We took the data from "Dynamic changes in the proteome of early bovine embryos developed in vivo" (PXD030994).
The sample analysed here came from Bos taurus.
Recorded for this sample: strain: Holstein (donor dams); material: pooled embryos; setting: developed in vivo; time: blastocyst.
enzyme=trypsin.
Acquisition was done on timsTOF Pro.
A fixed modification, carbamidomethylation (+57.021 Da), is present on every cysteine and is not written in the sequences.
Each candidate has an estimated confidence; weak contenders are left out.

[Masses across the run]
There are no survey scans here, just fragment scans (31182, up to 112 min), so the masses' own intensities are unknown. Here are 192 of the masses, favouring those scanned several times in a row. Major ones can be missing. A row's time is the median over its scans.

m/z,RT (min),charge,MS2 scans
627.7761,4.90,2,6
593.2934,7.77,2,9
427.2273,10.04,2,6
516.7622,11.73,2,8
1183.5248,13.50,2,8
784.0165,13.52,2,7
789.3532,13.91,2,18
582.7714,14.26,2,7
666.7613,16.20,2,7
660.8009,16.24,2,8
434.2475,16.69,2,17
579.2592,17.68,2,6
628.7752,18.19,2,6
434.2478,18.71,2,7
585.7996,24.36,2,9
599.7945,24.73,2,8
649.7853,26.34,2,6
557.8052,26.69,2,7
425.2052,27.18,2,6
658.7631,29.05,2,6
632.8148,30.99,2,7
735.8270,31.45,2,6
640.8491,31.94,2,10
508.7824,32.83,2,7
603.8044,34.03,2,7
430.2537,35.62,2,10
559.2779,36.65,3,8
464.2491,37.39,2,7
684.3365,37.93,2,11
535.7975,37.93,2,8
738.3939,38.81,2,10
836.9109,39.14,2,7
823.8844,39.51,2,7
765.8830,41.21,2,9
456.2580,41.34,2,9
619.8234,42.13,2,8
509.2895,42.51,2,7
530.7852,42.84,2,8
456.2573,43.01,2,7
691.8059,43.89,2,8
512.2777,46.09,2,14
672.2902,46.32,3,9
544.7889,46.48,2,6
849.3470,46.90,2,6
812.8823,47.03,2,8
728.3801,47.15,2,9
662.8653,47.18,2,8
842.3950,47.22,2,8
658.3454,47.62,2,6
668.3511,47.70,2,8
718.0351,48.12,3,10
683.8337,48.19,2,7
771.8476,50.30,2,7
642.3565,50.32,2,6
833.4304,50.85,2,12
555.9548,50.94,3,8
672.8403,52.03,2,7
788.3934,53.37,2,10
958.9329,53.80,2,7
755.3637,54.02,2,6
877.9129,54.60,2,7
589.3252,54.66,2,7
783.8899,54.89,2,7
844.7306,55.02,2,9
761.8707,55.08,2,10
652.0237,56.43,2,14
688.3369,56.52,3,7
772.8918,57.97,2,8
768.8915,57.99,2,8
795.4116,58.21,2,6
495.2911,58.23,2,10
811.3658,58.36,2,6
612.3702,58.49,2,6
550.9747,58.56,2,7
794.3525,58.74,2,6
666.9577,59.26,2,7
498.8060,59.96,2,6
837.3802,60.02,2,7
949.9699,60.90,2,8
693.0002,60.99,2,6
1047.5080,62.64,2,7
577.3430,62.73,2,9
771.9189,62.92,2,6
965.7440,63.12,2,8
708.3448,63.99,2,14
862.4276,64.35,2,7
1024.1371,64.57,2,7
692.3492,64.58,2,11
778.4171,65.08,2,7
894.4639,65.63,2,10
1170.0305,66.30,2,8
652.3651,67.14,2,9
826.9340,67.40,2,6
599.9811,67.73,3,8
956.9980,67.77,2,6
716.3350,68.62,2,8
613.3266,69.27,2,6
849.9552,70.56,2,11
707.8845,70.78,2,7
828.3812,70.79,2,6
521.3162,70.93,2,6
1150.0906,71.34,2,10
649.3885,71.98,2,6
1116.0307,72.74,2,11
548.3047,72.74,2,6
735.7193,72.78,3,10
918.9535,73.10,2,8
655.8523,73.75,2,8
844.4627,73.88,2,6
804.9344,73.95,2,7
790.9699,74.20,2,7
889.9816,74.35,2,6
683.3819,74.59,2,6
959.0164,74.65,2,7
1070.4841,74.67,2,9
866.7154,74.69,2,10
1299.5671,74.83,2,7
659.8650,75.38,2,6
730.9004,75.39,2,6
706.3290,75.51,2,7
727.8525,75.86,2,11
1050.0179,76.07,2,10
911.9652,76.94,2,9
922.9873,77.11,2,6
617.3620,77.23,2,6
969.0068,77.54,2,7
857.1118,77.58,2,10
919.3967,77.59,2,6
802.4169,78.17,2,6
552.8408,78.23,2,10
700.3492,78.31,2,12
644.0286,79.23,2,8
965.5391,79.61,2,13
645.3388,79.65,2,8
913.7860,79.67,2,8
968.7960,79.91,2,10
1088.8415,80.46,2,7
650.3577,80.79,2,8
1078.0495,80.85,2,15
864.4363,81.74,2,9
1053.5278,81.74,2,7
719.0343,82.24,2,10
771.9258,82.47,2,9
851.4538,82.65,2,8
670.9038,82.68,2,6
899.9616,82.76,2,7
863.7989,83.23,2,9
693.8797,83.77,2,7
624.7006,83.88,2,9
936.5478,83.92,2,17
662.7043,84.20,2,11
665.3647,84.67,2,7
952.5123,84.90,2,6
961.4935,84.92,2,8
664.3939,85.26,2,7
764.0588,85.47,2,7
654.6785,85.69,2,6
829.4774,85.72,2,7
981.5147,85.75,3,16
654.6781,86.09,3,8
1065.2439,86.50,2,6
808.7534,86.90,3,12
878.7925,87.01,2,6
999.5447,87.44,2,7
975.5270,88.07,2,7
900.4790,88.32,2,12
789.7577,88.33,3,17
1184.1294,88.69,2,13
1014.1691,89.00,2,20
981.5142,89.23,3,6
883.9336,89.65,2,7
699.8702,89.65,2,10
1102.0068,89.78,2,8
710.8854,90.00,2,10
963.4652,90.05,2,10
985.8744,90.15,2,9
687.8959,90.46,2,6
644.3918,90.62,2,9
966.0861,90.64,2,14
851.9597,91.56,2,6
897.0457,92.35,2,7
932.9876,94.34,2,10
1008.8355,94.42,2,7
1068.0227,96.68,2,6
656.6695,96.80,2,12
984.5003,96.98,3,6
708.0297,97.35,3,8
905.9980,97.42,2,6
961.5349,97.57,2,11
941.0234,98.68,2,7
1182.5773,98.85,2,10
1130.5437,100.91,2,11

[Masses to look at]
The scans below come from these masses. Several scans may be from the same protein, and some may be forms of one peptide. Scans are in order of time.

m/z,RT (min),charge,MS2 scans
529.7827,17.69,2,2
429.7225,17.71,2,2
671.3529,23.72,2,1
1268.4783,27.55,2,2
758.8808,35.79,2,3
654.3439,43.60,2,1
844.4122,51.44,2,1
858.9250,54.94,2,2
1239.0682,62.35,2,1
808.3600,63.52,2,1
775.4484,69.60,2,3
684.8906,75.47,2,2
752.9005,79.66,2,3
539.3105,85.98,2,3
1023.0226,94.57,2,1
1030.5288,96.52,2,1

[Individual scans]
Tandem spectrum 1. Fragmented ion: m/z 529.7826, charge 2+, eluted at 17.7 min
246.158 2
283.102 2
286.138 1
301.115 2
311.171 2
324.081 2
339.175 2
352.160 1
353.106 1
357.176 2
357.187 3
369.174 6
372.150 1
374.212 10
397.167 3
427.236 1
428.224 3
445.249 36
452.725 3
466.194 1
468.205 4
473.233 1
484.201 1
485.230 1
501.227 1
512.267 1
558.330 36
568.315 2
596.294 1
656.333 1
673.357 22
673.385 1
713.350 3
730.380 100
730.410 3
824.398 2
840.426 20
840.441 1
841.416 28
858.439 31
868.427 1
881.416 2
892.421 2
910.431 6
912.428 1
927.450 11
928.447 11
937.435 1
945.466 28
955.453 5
Peak assignments: 246.158 (y2), 286.138 (internal-GDI), 301.115 (internal-QGD), 311.171 (b3-H2O), 357.176 (y7-NH3^2), 357.187 (y3-NH3), 369.174 (b4-NH3), 374.212 (y3), 427.236 (y4-H2O), 428.224 (y4-NH3), 445.249 (y4), 473.233 (y9^2), 484.201 (b5-NH3), 501.227 (b5), 558.330 (y5), 596.294 (b6-H2O), 656.333 (y6-NH3), 673.357 (y6), 713.350 (y7-NH3), 730.380 (y7), 840.426 (y8-H2O), 841.416 (y8-NH3), 858.439 (y8), 927.450 (y9-H2O), 928.447 (y9-NH3), 945.466 (y9)
Interpretation: LSQGDIAQAR
ID confidence: very high

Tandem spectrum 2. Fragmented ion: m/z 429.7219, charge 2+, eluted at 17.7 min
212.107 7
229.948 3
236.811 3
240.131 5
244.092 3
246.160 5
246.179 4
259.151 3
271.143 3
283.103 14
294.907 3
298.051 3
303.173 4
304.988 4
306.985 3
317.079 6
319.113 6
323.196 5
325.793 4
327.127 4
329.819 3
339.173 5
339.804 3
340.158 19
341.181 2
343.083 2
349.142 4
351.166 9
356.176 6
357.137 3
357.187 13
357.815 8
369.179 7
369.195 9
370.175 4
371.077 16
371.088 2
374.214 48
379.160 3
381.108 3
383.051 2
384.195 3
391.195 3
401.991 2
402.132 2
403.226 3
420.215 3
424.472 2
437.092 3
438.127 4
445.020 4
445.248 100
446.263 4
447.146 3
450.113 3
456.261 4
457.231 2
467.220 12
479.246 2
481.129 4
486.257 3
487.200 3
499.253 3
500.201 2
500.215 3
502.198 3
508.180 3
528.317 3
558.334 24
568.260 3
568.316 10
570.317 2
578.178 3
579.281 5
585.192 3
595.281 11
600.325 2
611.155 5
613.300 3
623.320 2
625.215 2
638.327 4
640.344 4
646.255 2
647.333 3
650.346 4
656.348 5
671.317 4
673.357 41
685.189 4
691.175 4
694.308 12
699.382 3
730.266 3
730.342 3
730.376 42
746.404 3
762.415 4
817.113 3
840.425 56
Relative to scan 1, this peptide measures about 200.12 Da lighter. Recurring here: that scan's y2, y3, y4, y5, y6 and y7.
Peak assignments: 246.160 (y2), 283.103 (b3-H2O), 357.187 (y3-NH3), 374.214 (y3), 445.248 (y4), 467.220 (b5-H2O), 558.334 (y5), 595.281 (b6-H2O), 613.300 (b6), 656.348 (y6-NH3), 673.357 (y6), 730.376 (y7)
Interpretation: QGDIAQAR
ID confidence: very high

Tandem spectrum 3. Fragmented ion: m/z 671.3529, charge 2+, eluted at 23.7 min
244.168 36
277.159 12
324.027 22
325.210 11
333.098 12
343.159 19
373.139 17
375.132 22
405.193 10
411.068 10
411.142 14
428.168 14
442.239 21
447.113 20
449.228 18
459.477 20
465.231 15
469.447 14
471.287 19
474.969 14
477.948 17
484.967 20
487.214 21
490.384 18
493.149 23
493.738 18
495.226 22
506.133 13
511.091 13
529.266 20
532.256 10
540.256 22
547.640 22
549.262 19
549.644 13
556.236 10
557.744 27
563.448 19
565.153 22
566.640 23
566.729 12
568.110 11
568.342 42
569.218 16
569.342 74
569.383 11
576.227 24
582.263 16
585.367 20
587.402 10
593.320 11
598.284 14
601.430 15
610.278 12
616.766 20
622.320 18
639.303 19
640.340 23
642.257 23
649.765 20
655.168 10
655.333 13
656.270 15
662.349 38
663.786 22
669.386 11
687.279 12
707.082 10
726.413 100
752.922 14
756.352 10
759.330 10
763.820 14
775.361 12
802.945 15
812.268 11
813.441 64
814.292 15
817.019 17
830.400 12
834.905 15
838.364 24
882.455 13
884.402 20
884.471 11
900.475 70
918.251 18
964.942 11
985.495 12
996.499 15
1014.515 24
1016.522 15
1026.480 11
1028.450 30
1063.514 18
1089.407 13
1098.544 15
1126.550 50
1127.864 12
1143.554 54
Peak assignments: 244.168 (y2), 343.159 (internal-VEN), 471.287 (y4), 529.266 (b5), 568.342 (y5), 598.284 (b6-H2O), 662.349 (prec-H2O^2), 669.386 (y6), 726.413 (y7), 756.352 (b8-H2O), 813.441 (y8), 882.455 (y9-H2O), 900.475 (y9), 996.499 (y10-H2O), 1014.515 (y10), 1098.544 (b11), 1126.550 (y11-NH3), 1143.554 (y11)
Interpretation: VVENSSGTPNIPK
ID confidence: very high

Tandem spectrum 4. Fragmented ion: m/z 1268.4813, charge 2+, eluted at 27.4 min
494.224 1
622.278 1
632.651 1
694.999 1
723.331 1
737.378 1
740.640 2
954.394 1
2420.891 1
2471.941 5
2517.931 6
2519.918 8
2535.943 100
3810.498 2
Peak assignments: 494.224 (y4), 622.278 (y5), 723.331 (y6), 954.394 (y8), 2535.943 (prec)
Interpretation: NADMSEDM(diox)QQDAVDCATQAM(ox)EK
ID confidence: very low
Close rivals: NADM(diox)SEDMQQDAVDCATQAM(ox)EK (very low)

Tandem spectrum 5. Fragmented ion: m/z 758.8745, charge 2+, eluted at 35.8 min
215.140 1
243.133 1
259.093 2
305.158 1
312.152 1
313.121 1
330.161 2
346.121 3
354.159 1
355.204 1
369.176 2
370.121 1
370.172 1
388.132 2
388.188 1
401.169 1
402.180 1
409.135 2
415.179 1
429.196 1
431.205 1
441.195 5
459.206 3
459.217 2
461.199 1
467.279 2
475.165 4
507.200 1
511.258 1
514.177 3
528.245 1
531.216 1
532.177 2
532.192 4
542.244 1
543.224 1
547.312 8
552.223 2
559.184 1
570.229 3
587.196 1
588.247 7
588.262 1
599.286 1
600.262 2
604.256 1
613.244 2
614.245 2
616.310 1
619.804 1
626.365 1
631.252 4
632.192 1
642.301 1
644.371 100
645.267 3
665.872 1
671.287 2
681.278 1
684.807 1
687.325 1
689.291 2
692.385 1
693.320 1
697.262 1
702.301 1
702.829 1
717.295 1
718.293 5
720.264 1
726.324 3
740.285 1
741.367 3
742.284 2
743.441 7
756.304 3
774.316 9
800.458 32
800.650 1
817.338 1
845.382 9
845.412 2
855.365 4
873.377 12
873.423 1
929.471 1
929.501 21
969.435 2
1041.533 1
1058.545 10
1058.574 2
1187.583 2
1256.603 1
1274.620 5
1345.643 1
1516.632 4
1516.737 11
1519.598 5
Peak assignments: 215.140 (a2), 243.133 (b2), 259.093 (internal-EE), 312.152 (b3-H2O), 330.161 (b3), 346.121 (internal-ESE), 370.121 (internal-EEE-H2O), 388.132 (internal-EEE), 415.179 (internal-EEGV), 441.195 (b4-H2O), 459.206 (b4), 475.165 (internal-ESEE), 547.312 (y5), 588.247 (b5), 626.365 (y6-H2O), 644.371 (y6), 693.320 (y13-H2O^2), 717.295 (b6), 743.441 (y7), 756.304 (b7-H2O), 774.316 (b7), 800.458 (y8), 845.382 (a8), 855.365 (b8-H2O), 873.377 (b8), 929.501 (y9), 1041.533 (y10-NH3), 1058.545 (y10), 1187.583 (y11), 1256.603 (y12-H2O), 1274.620 (y12), 1516.737 (prec)
Interpretation: LESEEEGVPSTAIR
ID confidence: very high

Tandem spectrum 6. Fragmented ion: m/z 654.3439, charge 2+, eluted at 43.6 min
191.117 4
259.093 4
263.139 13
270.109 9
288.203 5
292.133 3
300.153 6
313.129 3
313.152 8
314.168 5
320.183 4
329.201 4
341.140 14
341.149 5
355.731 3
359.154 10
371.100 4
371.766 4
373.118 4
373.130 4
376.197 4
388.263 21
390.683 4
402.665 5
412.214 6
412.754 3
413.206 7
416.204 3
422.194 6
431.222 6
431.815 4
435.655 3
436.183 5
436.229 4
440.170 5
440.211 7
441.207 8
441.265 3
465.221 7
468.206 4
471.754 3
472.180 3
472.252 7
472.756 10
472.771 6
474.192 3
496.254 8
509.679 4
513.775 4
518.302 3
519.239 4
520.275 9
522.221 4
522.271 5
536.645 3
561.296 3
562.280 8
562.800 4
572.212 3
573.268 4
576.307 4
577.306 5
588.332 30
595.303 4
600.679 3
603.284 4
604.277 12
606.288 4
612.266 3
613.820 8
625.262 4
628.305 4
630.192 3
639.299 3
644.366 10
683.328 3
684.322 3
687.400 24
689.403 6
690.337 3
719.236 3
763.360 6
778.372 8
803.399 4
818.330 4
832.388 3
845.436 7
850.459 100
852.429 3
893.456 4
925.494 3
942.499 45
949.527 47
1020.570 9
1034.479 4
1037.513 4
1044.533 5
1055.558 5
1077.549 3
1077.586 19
Peak assignments: 270.109 (b3-H2O), 300.153 (internal-VAE), 314.168 (internal-AEI), 341.149 (b4-H2O), 359.154 (b4), 440.211 (b5-H2O), 588.332 (y6), 687.400 (y7), 850.459 (y8), 949.527 (y9), 1020.570 (y10), 1077.586 (y11)
Interpretation: ETGAVYVAEIGAK
ID confidence: very high

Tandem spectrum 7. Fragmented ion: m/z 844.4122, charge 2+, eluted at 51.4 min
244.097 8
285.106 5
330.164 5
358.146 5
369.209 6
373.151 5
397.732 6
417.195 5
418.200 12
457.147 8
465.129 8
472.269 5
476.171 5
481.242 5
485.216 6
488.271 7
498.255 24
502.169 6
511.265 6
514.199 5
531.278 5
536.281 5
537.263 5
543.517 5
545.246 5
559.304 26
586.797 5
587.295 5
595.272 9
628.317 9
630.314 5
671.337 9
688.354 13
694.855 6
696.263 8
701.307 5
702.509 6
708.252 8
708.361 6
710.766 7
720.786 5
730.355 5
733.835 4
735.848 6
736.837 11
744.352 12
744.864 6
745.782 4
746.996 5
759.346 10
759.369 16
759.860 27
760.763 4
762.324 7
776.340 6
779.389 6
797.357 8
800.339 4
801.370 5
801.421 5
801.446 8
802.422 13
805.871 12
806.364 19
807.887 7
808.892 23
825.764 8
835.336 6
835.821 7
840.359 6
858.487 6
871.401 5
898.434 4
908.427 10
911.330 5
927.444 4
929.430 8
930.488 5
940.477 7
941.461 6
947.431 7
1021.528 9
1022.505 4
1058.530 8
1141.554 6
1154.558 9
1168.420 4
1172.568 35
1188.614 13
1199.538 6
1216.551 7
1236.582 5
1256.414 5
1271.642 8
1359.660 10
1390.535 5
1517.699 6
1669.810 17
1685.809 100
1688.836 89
Peak assignments: 330.164 (b3), 417.195 (b4), 472.269 (y4), 498.255 (b5-H2O), 559.304 (y5), 586.797 (y10^2), 587.295 (y10^2 13C), 630.314 (b6), 671.337 (y6-NH3), 688.354 (y6), 735.848 (y13-NH3^2), 744.352 (y13^2), 759.346 (b7), 801.446 (y7), 1058.530 (y9), 1154.558 (y10-H2O), 1172.568 (y10), 1199.538 (b11-NH3), 1216.551 (b11), 1271.642 (y11)
Interpretation: SIESVNEQLESPDLK
ID confidence: high

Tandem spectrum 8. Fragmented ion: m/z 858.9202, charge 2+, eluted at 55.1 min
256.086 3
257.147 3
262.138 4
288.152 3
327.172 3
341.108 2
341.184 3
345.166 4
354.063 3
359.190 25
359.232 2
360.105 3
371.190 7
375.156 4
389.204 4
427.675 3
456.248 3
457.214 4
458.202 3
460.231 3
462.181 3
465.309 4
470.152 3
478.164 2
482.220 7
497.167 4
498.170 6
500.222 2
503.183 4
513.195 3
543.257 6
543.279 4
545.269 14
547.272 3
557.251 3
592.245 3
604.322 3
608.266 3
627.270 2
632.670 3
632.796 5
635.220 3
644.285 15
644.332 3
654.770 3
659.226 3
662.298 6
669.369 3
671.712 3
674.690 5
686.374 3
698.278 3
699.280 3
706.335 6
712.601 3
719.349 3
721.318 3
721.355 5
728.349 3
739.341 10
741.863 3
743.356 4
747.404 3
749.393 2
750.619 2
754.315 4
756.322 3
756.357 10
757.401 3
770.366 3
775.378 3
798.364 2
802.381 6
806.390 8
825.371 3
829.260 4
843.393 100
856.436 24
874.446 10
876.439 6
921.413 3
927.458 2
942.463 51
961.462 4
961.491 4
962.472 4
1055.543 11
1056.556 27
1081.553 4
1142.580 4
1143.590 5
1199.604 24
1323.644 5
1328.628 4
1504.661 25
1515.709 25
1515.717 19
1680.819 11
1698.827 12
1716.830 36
Peak assignments: 262.138 (y2), 288.152 (b3), 341.184 (y3-H2O), 359.190 (y3), 371.190 (b4-H2O), 389.204 (b4), 545.269 (y4), 557.251 (b6-H2O), 644.285 (b7-H2O), 662.298 (b7), 706.335 (y13-H2O^2), 739.341 (y6-NH3), 756.357 (y6), 775.378 (b8), 802.381 (y15^2), 825.371 (y7-H2O), 843.393 (y7), 856.436 (b9-H2O), 874.446 (b9), 942.463 (y8), 961.491 (b10), 1055.543 (y9), 1142.580 (y10), 1143.590 (y10 13C), 1199.604 (y11), 1328.628 (y12), 1716.830 (prec)
Interpretation: ISSTEGSLVSPNWPDK
ID confidence: very high

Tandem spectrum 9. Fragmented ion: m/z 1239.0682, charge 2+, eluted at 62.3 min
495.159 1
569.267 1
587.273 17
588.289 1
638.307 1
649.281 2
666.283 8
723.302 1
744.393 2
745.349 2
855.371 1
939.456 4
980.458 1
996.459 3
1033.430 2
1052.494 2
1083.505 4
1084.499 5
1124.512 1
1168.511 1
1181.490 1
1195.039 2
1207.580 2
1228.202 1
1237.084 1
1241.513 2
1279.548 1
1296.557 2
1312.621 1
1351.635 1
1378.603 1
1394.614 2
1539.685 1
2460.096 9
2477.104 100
Peak assignments: 569.267 (y5-H2O), 587.273 (y5), 666.283 (b6), 723.302 (b7), 745.349 (y7), 939.456 (y9), 996.459 (y10), 1083.505 (y11), 1394.614 (b13), 2477.104 (prec)
Interpretation: NVM(ox)SAFGLTDDQVSGPPSAPAEDR
ID confidence: high

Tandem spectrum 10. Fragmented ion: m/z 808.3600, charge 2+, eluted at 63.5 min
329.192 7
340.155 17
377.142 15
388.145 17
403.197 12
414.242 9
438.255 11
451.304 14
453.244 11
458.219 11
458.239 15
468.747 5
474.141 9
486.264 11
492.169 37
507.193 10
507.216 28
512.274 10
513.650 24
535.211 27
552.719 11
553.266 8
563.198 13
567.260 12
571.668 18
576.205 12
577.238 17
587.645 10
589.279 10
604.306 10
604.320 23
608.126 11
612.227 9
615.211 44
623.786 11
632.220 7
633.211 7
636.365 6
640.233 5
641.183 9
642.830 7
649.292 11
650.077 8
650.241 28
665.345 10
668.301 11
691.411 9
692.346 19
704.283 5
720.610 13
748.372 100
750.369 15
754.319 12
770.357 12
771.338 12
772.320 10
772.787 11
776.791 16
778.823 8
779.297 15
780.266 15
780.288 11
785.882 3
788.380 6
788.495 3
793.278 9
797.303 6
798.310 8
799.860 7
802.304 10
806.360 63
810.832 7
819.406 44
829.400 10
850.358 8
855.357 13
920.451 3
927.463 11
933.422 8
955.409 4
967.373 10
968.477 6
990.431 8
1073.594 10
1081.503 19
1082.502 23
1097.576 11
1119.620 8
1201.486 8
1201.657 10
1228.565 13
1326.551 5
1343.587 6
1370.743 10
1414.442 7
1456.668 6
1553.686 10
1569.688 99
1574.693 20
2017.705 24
Peak assignments: 329.192 (y3), 377.142 (internal-NDF), 388.145 (b4), 492.169 (internal-NDFD), 507.216 (a5), 535.211 (b5), 604.320 (y5), 632.220 (b6-H2O), 633.211 (b6-NH3), 650.241 (b6), 748.372 (y7), 779.297 (b7-H2O), 780.288 (b7-NH3), 797.303 (b7), 819.406 (y8), 1081.503 (y10), 1082.502 (y10 13C), 1228.565 (y11), 1326.551 (b13-H2O), 1343.587 (y12)
Interpretation: SANDFDFAGSFQGPR
ID confidence: very high

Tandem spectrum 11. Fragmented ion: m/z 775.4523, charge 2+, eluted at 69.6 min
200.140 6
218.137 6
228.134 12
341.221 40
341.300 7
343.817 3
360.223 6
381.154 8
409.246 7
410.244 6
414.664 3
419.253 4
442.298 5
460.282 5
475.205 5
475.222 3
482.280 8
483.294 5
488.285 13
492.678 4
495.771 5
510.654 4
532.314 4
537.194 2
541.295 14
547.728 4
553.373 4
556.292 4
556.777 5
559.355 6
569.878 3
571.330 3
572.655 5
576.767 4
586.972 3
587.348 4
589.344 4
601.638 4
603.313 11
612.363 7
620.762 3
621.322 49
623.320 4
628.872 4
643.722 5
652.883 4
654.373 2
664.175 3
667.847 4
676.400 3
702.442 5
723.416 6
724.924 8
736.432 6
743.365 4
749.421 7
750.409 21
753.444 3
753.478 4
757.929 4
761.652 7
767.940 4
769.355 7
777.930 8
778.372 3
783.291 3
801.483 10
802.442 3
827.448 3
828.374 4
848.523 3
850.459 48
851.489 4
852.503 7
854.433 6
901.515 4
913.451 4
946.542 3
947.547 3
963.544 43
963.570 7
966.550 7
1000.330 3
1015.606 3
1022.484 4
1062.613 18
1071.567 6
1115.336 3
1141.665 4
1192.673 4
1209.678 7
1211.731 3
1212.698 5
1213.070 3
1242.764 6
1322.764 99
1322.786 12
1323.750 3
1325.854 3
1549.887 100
Peak assignments: 200.140 (a2), 228.134 (b2), 341.221 (b3), 409.246 (y3), 442.298 (internal-VITK), 482.280 (y8^2), 488.285 (b4), 559.355 (a5), 571.330 (b10^2), 587.348 (b5), 603.313 (y5-H2O), 612.363 (b11-NH3^2), 621.322 (y5), 652.883 (y11-H2O^2), 749.421 (y6), 801.483 (b7), 850.459 (y7), 946.542 (y8-NH3), 963.544 (y8), 1062.613 (y9), 1141.665 (b10), 1192.673 (y10-NH3), 1209.678 (y10), 1322.764 (y11), 1549.887 (prec)
Interpretation: NILFVITKPDVYK
ID confidence: very high

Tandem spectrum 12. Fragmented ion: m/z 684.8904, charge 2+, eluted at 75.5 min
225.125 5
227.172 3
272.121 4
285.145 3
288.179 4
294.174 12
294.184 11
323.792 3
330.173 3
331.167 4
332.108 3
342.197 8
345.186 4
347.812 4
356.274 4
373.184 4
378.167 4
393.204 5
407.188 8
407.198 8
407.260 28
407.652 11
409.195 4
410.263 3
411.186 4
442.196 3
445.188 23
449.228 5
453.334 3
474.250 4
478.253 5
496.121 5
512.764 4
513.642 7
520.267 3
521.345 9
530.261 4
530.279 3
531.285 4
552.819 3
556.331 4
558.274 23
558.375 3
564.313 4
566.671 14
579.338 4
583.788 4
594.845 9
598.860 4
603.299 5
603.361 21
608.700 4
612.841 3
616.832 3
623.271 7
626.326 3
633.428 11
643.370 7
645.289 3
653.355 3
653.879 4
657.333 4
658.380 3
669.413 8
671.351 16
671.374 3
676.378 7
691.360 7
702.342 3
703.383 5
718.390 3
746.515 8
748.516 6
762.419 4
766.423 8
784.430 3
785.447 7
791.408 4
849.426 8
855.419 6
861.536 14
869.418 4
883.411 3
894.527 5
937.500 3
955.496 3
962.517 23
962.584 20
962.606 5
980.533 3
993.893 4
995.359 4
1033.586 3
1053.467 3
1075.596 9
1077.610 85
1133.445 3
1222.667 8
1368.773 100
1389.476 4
Peak assignments: 294.184 (y2), 332.108 (internal-DTD), 342.197 (internal-DLL), 407.188 (b3), 407.260 (y3), 445.188 (internal-DTDL), 594.845 (y10-NH3^2), 603.361 (y10^2), 623.271 (b5), 633.428 (y5), 676.378 (prec-NH3^2), 746.515 (y6), 849.426 (b7), 861.536 (y7), 962.517 (b8), 962.584 (y8), 1075.596 (b9), 1077.610 (y9), 1222.667 (b10), 1368.773 (prec)
Interpretation: YKDTDLLILFK
ID confidence: very high

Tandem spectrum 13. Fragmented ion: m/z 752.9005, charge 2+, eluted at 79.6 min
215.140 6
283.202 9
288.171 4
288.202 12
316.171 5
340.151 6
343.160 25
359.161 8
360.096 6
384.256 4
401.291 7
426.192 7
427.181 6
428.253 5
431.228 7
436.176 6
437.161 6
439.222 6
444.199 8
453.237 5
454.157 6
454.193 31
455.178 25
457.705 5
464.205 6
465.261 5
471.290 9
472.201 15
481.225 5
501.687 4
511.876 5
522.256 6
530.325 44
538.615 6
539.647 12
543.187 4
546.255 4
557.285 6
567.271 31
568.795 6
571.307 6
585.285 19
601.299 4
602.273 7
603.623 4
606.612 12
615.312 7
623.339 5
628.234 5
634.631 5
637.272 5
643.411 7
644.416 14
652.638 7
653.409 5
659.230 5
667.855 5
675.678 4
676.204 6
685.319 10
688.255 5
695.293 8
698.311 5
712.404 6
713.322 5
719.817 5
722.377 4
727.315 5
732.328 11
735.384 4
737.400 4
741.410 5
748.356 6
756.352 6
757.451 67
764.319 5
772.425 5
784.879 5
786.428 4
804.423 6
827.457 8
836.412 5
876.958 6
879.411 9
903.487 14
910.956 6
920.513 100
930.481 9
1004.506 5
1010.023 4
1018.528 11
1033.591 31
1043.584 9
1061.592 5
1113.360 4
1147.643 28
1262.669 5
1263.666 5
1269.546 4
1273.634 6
Peak assignments: 215.140 (a2), 288.202 (y2), 340.151 (b3-H2O), 343.160 (internal-LDN), 384.256 (y3-NH3), 401.291 (y3), 454.193 (b4-H2O), 455.178 (b4-NH3), 472.201 (b4), 530.325 (y4), 567.271 (b5-H2O), 585.285 (b5), 643.411 (y5), 748.356 (b6), 757.451 (y6), 903.487 (y7-NH3), 920.513 (y7), 1033.591 (y8), 1147.643 (y9), 1262.669 (y10), 1263.666 (y10 13C)
Interpretation: ELDNLYNIEILR
ID confidence: very high

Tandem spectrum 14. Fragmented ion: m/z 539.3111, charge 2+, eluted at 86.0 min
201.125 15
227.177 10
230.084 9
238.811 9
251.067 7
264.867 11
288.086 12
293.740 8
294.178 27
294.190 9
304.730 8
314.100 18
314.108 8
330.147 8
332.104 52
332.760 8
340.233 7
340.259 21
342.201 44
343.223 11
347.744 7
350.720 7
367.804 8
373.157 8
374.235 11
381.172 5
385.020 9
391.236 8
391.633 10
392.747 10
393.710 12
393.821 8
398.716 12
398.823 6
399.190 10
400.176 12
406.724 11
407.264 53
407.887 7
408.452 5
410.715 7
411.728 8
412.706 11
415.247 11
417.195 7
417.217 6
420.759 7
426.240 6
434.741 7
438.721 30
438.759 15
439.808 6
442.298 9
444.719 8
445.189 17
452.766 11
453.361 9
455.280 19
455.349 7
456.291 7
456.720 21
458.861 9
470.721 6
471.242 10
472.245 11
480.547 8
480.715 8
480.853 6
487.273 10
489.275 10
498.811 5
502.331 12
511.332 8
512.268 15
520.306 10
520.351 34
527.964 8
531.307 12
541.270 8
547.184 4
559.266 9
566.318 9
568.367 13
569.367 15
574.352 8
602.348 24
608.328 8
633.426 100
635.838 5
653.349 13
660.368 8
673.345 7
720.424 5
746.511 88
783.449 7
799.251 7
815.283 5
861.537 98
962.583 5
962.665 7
Compared with scan 12, this peptide measures about 291.16 Da lighter. The peaks in common include that scan's y2, y3, y5, y6, y7 and y8. Moved by the same mass: scan 12's b5 to 332.104 (b3 here).
Peak assignments: 294.178 (y2), 332.104 (b3), 342.201 (internal-DLL), 407.264 (y3), 417.195 (a4), 445.189 (b4), 455.280 (internal-DLLI), 502.331 (y4-H2O), 633.426 (y5), 653.349 (b6-H2O), 746.511 (y6), 861.537 (y7), 962.583 (y8)
Interpretation: DTDLLILFK
ID confidence: very high

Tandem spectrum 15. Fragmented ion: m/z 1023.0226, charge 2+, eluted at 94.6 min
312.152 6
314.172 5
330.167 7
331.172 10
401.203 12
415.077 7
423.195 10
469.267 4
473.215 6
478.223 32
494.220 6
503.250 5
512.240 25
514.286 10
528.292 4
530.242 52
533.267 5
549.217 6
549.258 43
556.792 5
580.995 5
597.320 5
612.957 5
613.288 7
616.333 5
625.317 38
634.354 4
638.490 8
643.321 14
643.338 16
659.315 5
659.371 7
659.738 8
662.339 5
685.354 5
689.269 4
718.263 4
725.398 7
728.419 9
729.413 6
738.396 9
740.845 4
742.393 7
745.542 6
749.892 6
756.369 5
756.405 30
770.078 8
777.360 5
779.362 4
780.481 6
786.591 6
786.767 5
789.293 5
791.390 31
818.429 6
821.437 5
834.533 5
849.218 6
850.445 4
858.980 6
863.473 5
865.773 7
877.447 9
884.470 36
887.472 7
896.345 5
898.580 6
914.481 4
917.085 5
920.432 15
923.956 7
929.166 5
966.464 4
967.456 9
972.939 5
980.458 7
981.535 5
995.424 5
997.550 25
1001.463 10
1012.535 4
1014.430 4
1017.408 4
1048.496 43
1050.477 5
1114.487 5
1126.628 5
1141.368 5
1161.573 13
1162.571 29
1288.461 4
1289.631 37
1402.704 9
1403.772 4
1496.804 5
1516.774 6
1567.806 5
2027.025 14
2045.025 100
Peak assignments: 312.152 (b3-H2O), 314.172 (internal-LEA), 330.167 (b3), 401.203 (b4), 478.223 (y4), 512.240 (b5-H2O), 530.242 (b5), 549.258 (y5), 625.317 (b6-H2O), 643.321 (b6), 662.339 (y6), 728.419 (a7), 738.396 (b7-H2O), 749.892 (y13-NH3^2), 756.405 (b7), 791.390 (y7), 884.470 (b8), 920.432 (y8), 997.550 (b9), 1048.496 (y9), 1161.573 (y10), 1289.631 (y11), 1402.704 (y12), 1496.804 (b13), 1567.806 (b14), 2045.025 (prec)
Interpretation: SLEAEILQLQEELASSER
ID confidence: very high

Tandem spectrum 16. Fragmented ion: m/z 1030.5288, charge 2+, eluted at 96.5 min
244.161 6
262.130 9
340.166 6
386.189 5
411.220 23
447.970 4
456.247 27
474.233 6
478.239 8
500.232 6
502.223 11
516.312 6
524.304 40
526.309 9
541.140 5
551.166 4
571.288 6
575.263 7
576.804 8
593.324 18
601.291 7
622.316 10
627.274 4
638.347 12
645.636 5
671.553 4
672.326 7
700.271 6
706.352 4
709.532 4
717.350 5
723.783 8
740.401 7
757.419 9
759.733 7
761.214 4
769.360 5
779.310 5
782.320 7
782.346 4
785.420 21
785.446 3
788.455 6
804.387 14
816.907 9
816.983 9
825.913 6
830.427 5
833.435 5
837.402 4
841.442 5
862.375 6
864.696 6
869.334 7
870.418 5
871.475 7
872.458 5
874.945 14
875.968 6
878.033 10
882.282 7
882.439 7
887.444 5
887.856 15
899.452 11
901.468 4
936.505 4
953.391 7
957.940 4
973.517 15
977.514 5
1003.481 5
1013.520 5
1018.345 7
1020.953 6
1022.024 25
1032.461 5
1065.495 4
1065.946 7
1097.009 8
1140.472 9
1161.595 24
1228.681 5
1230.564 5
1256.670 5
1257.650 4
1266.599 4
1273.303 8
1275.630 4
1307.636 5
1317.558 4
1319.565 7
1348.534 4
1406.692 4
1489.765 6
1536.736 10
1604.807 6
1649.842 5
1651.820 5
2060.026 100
Peak assignments: 244.161 (y2), 411.220 (b4), 456.247 (y4), 524.304 (b5), 638.347 (b6), 706.352 (internal-PFISFN), 717.350 (y6), 757.419 (a7), 785.420 (b7), 804.387 (y7), 816.907 (y14-NH3^2), 874.945 (y15^2), 882.439 (b8-NH3), 899.452 (b8), 1022.024 (prec-NH3^2), 1161.595 (y10), 1256.670 (b11), 1275.630 (y11), 1536.736 (y13), 1604.807 (b14), 1649.842 (y14), 2060.026 (prec)
Interpretation: DPVVLNFNPFISFNPDPK
ID confidence: very high

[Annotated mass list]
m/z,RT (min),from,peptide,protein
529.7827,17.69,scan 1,LSQGDIAQAR,TLL2
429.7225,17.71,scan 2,QGDIAQAR,TLL2
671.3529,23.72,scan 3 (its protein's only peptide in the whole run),VVENSSGTPNIPK,AURKB (rests on one peptide)
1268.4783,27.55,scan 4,NADMSEDM(diox)QQDAVDCATQAM(ox)EK (only a guess),"DYNLL2, if the peptide is right"
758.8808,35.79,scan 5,LESEEEGVPSTAIR,CDK1
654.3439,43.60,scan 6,ETGAVYVAEIGAK,NHLRC3
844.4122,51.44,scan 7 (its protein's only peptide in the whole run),SIESVNEQLESPDLK,SIRT1 (rests on one peptide)
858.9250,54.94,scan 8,ISSTEGSLVSPNWPDK,TLL2
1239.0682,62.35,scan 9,NVM(ox)SAFGLTDDQVSGPPSAPAEDR,TFG
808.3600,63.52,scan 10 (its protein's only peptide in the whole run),SANDFDFAGSFQGPR,CEBPZ (rests on one peptide)
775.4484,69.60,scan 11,NILFVITKPDVYK,NACA
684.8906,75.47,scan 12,YKDTDLLILFK,SSB
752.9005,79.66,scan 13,ELDNLYNIEILR,CDCA8
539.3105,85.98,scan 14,DTDLLILFK,SSB
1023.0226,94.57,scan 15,SLEAEILQLQEELASSER,MYH10
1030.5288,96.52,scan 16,DPVVLNFNPFISFNPDPK,CPT2

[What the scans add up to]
- Scans 1, 2 and 8: 3 peptides of Metalloendopeptidase (TLL2, F1MF35). These scans cover residues 339-348 and 785-800 of its 1020 residues.
- Scans 12 and 14: 2 peptides of Lupus La protein homolog (SSB, P10881). These scans cover residues 175-185 of its 404 residues.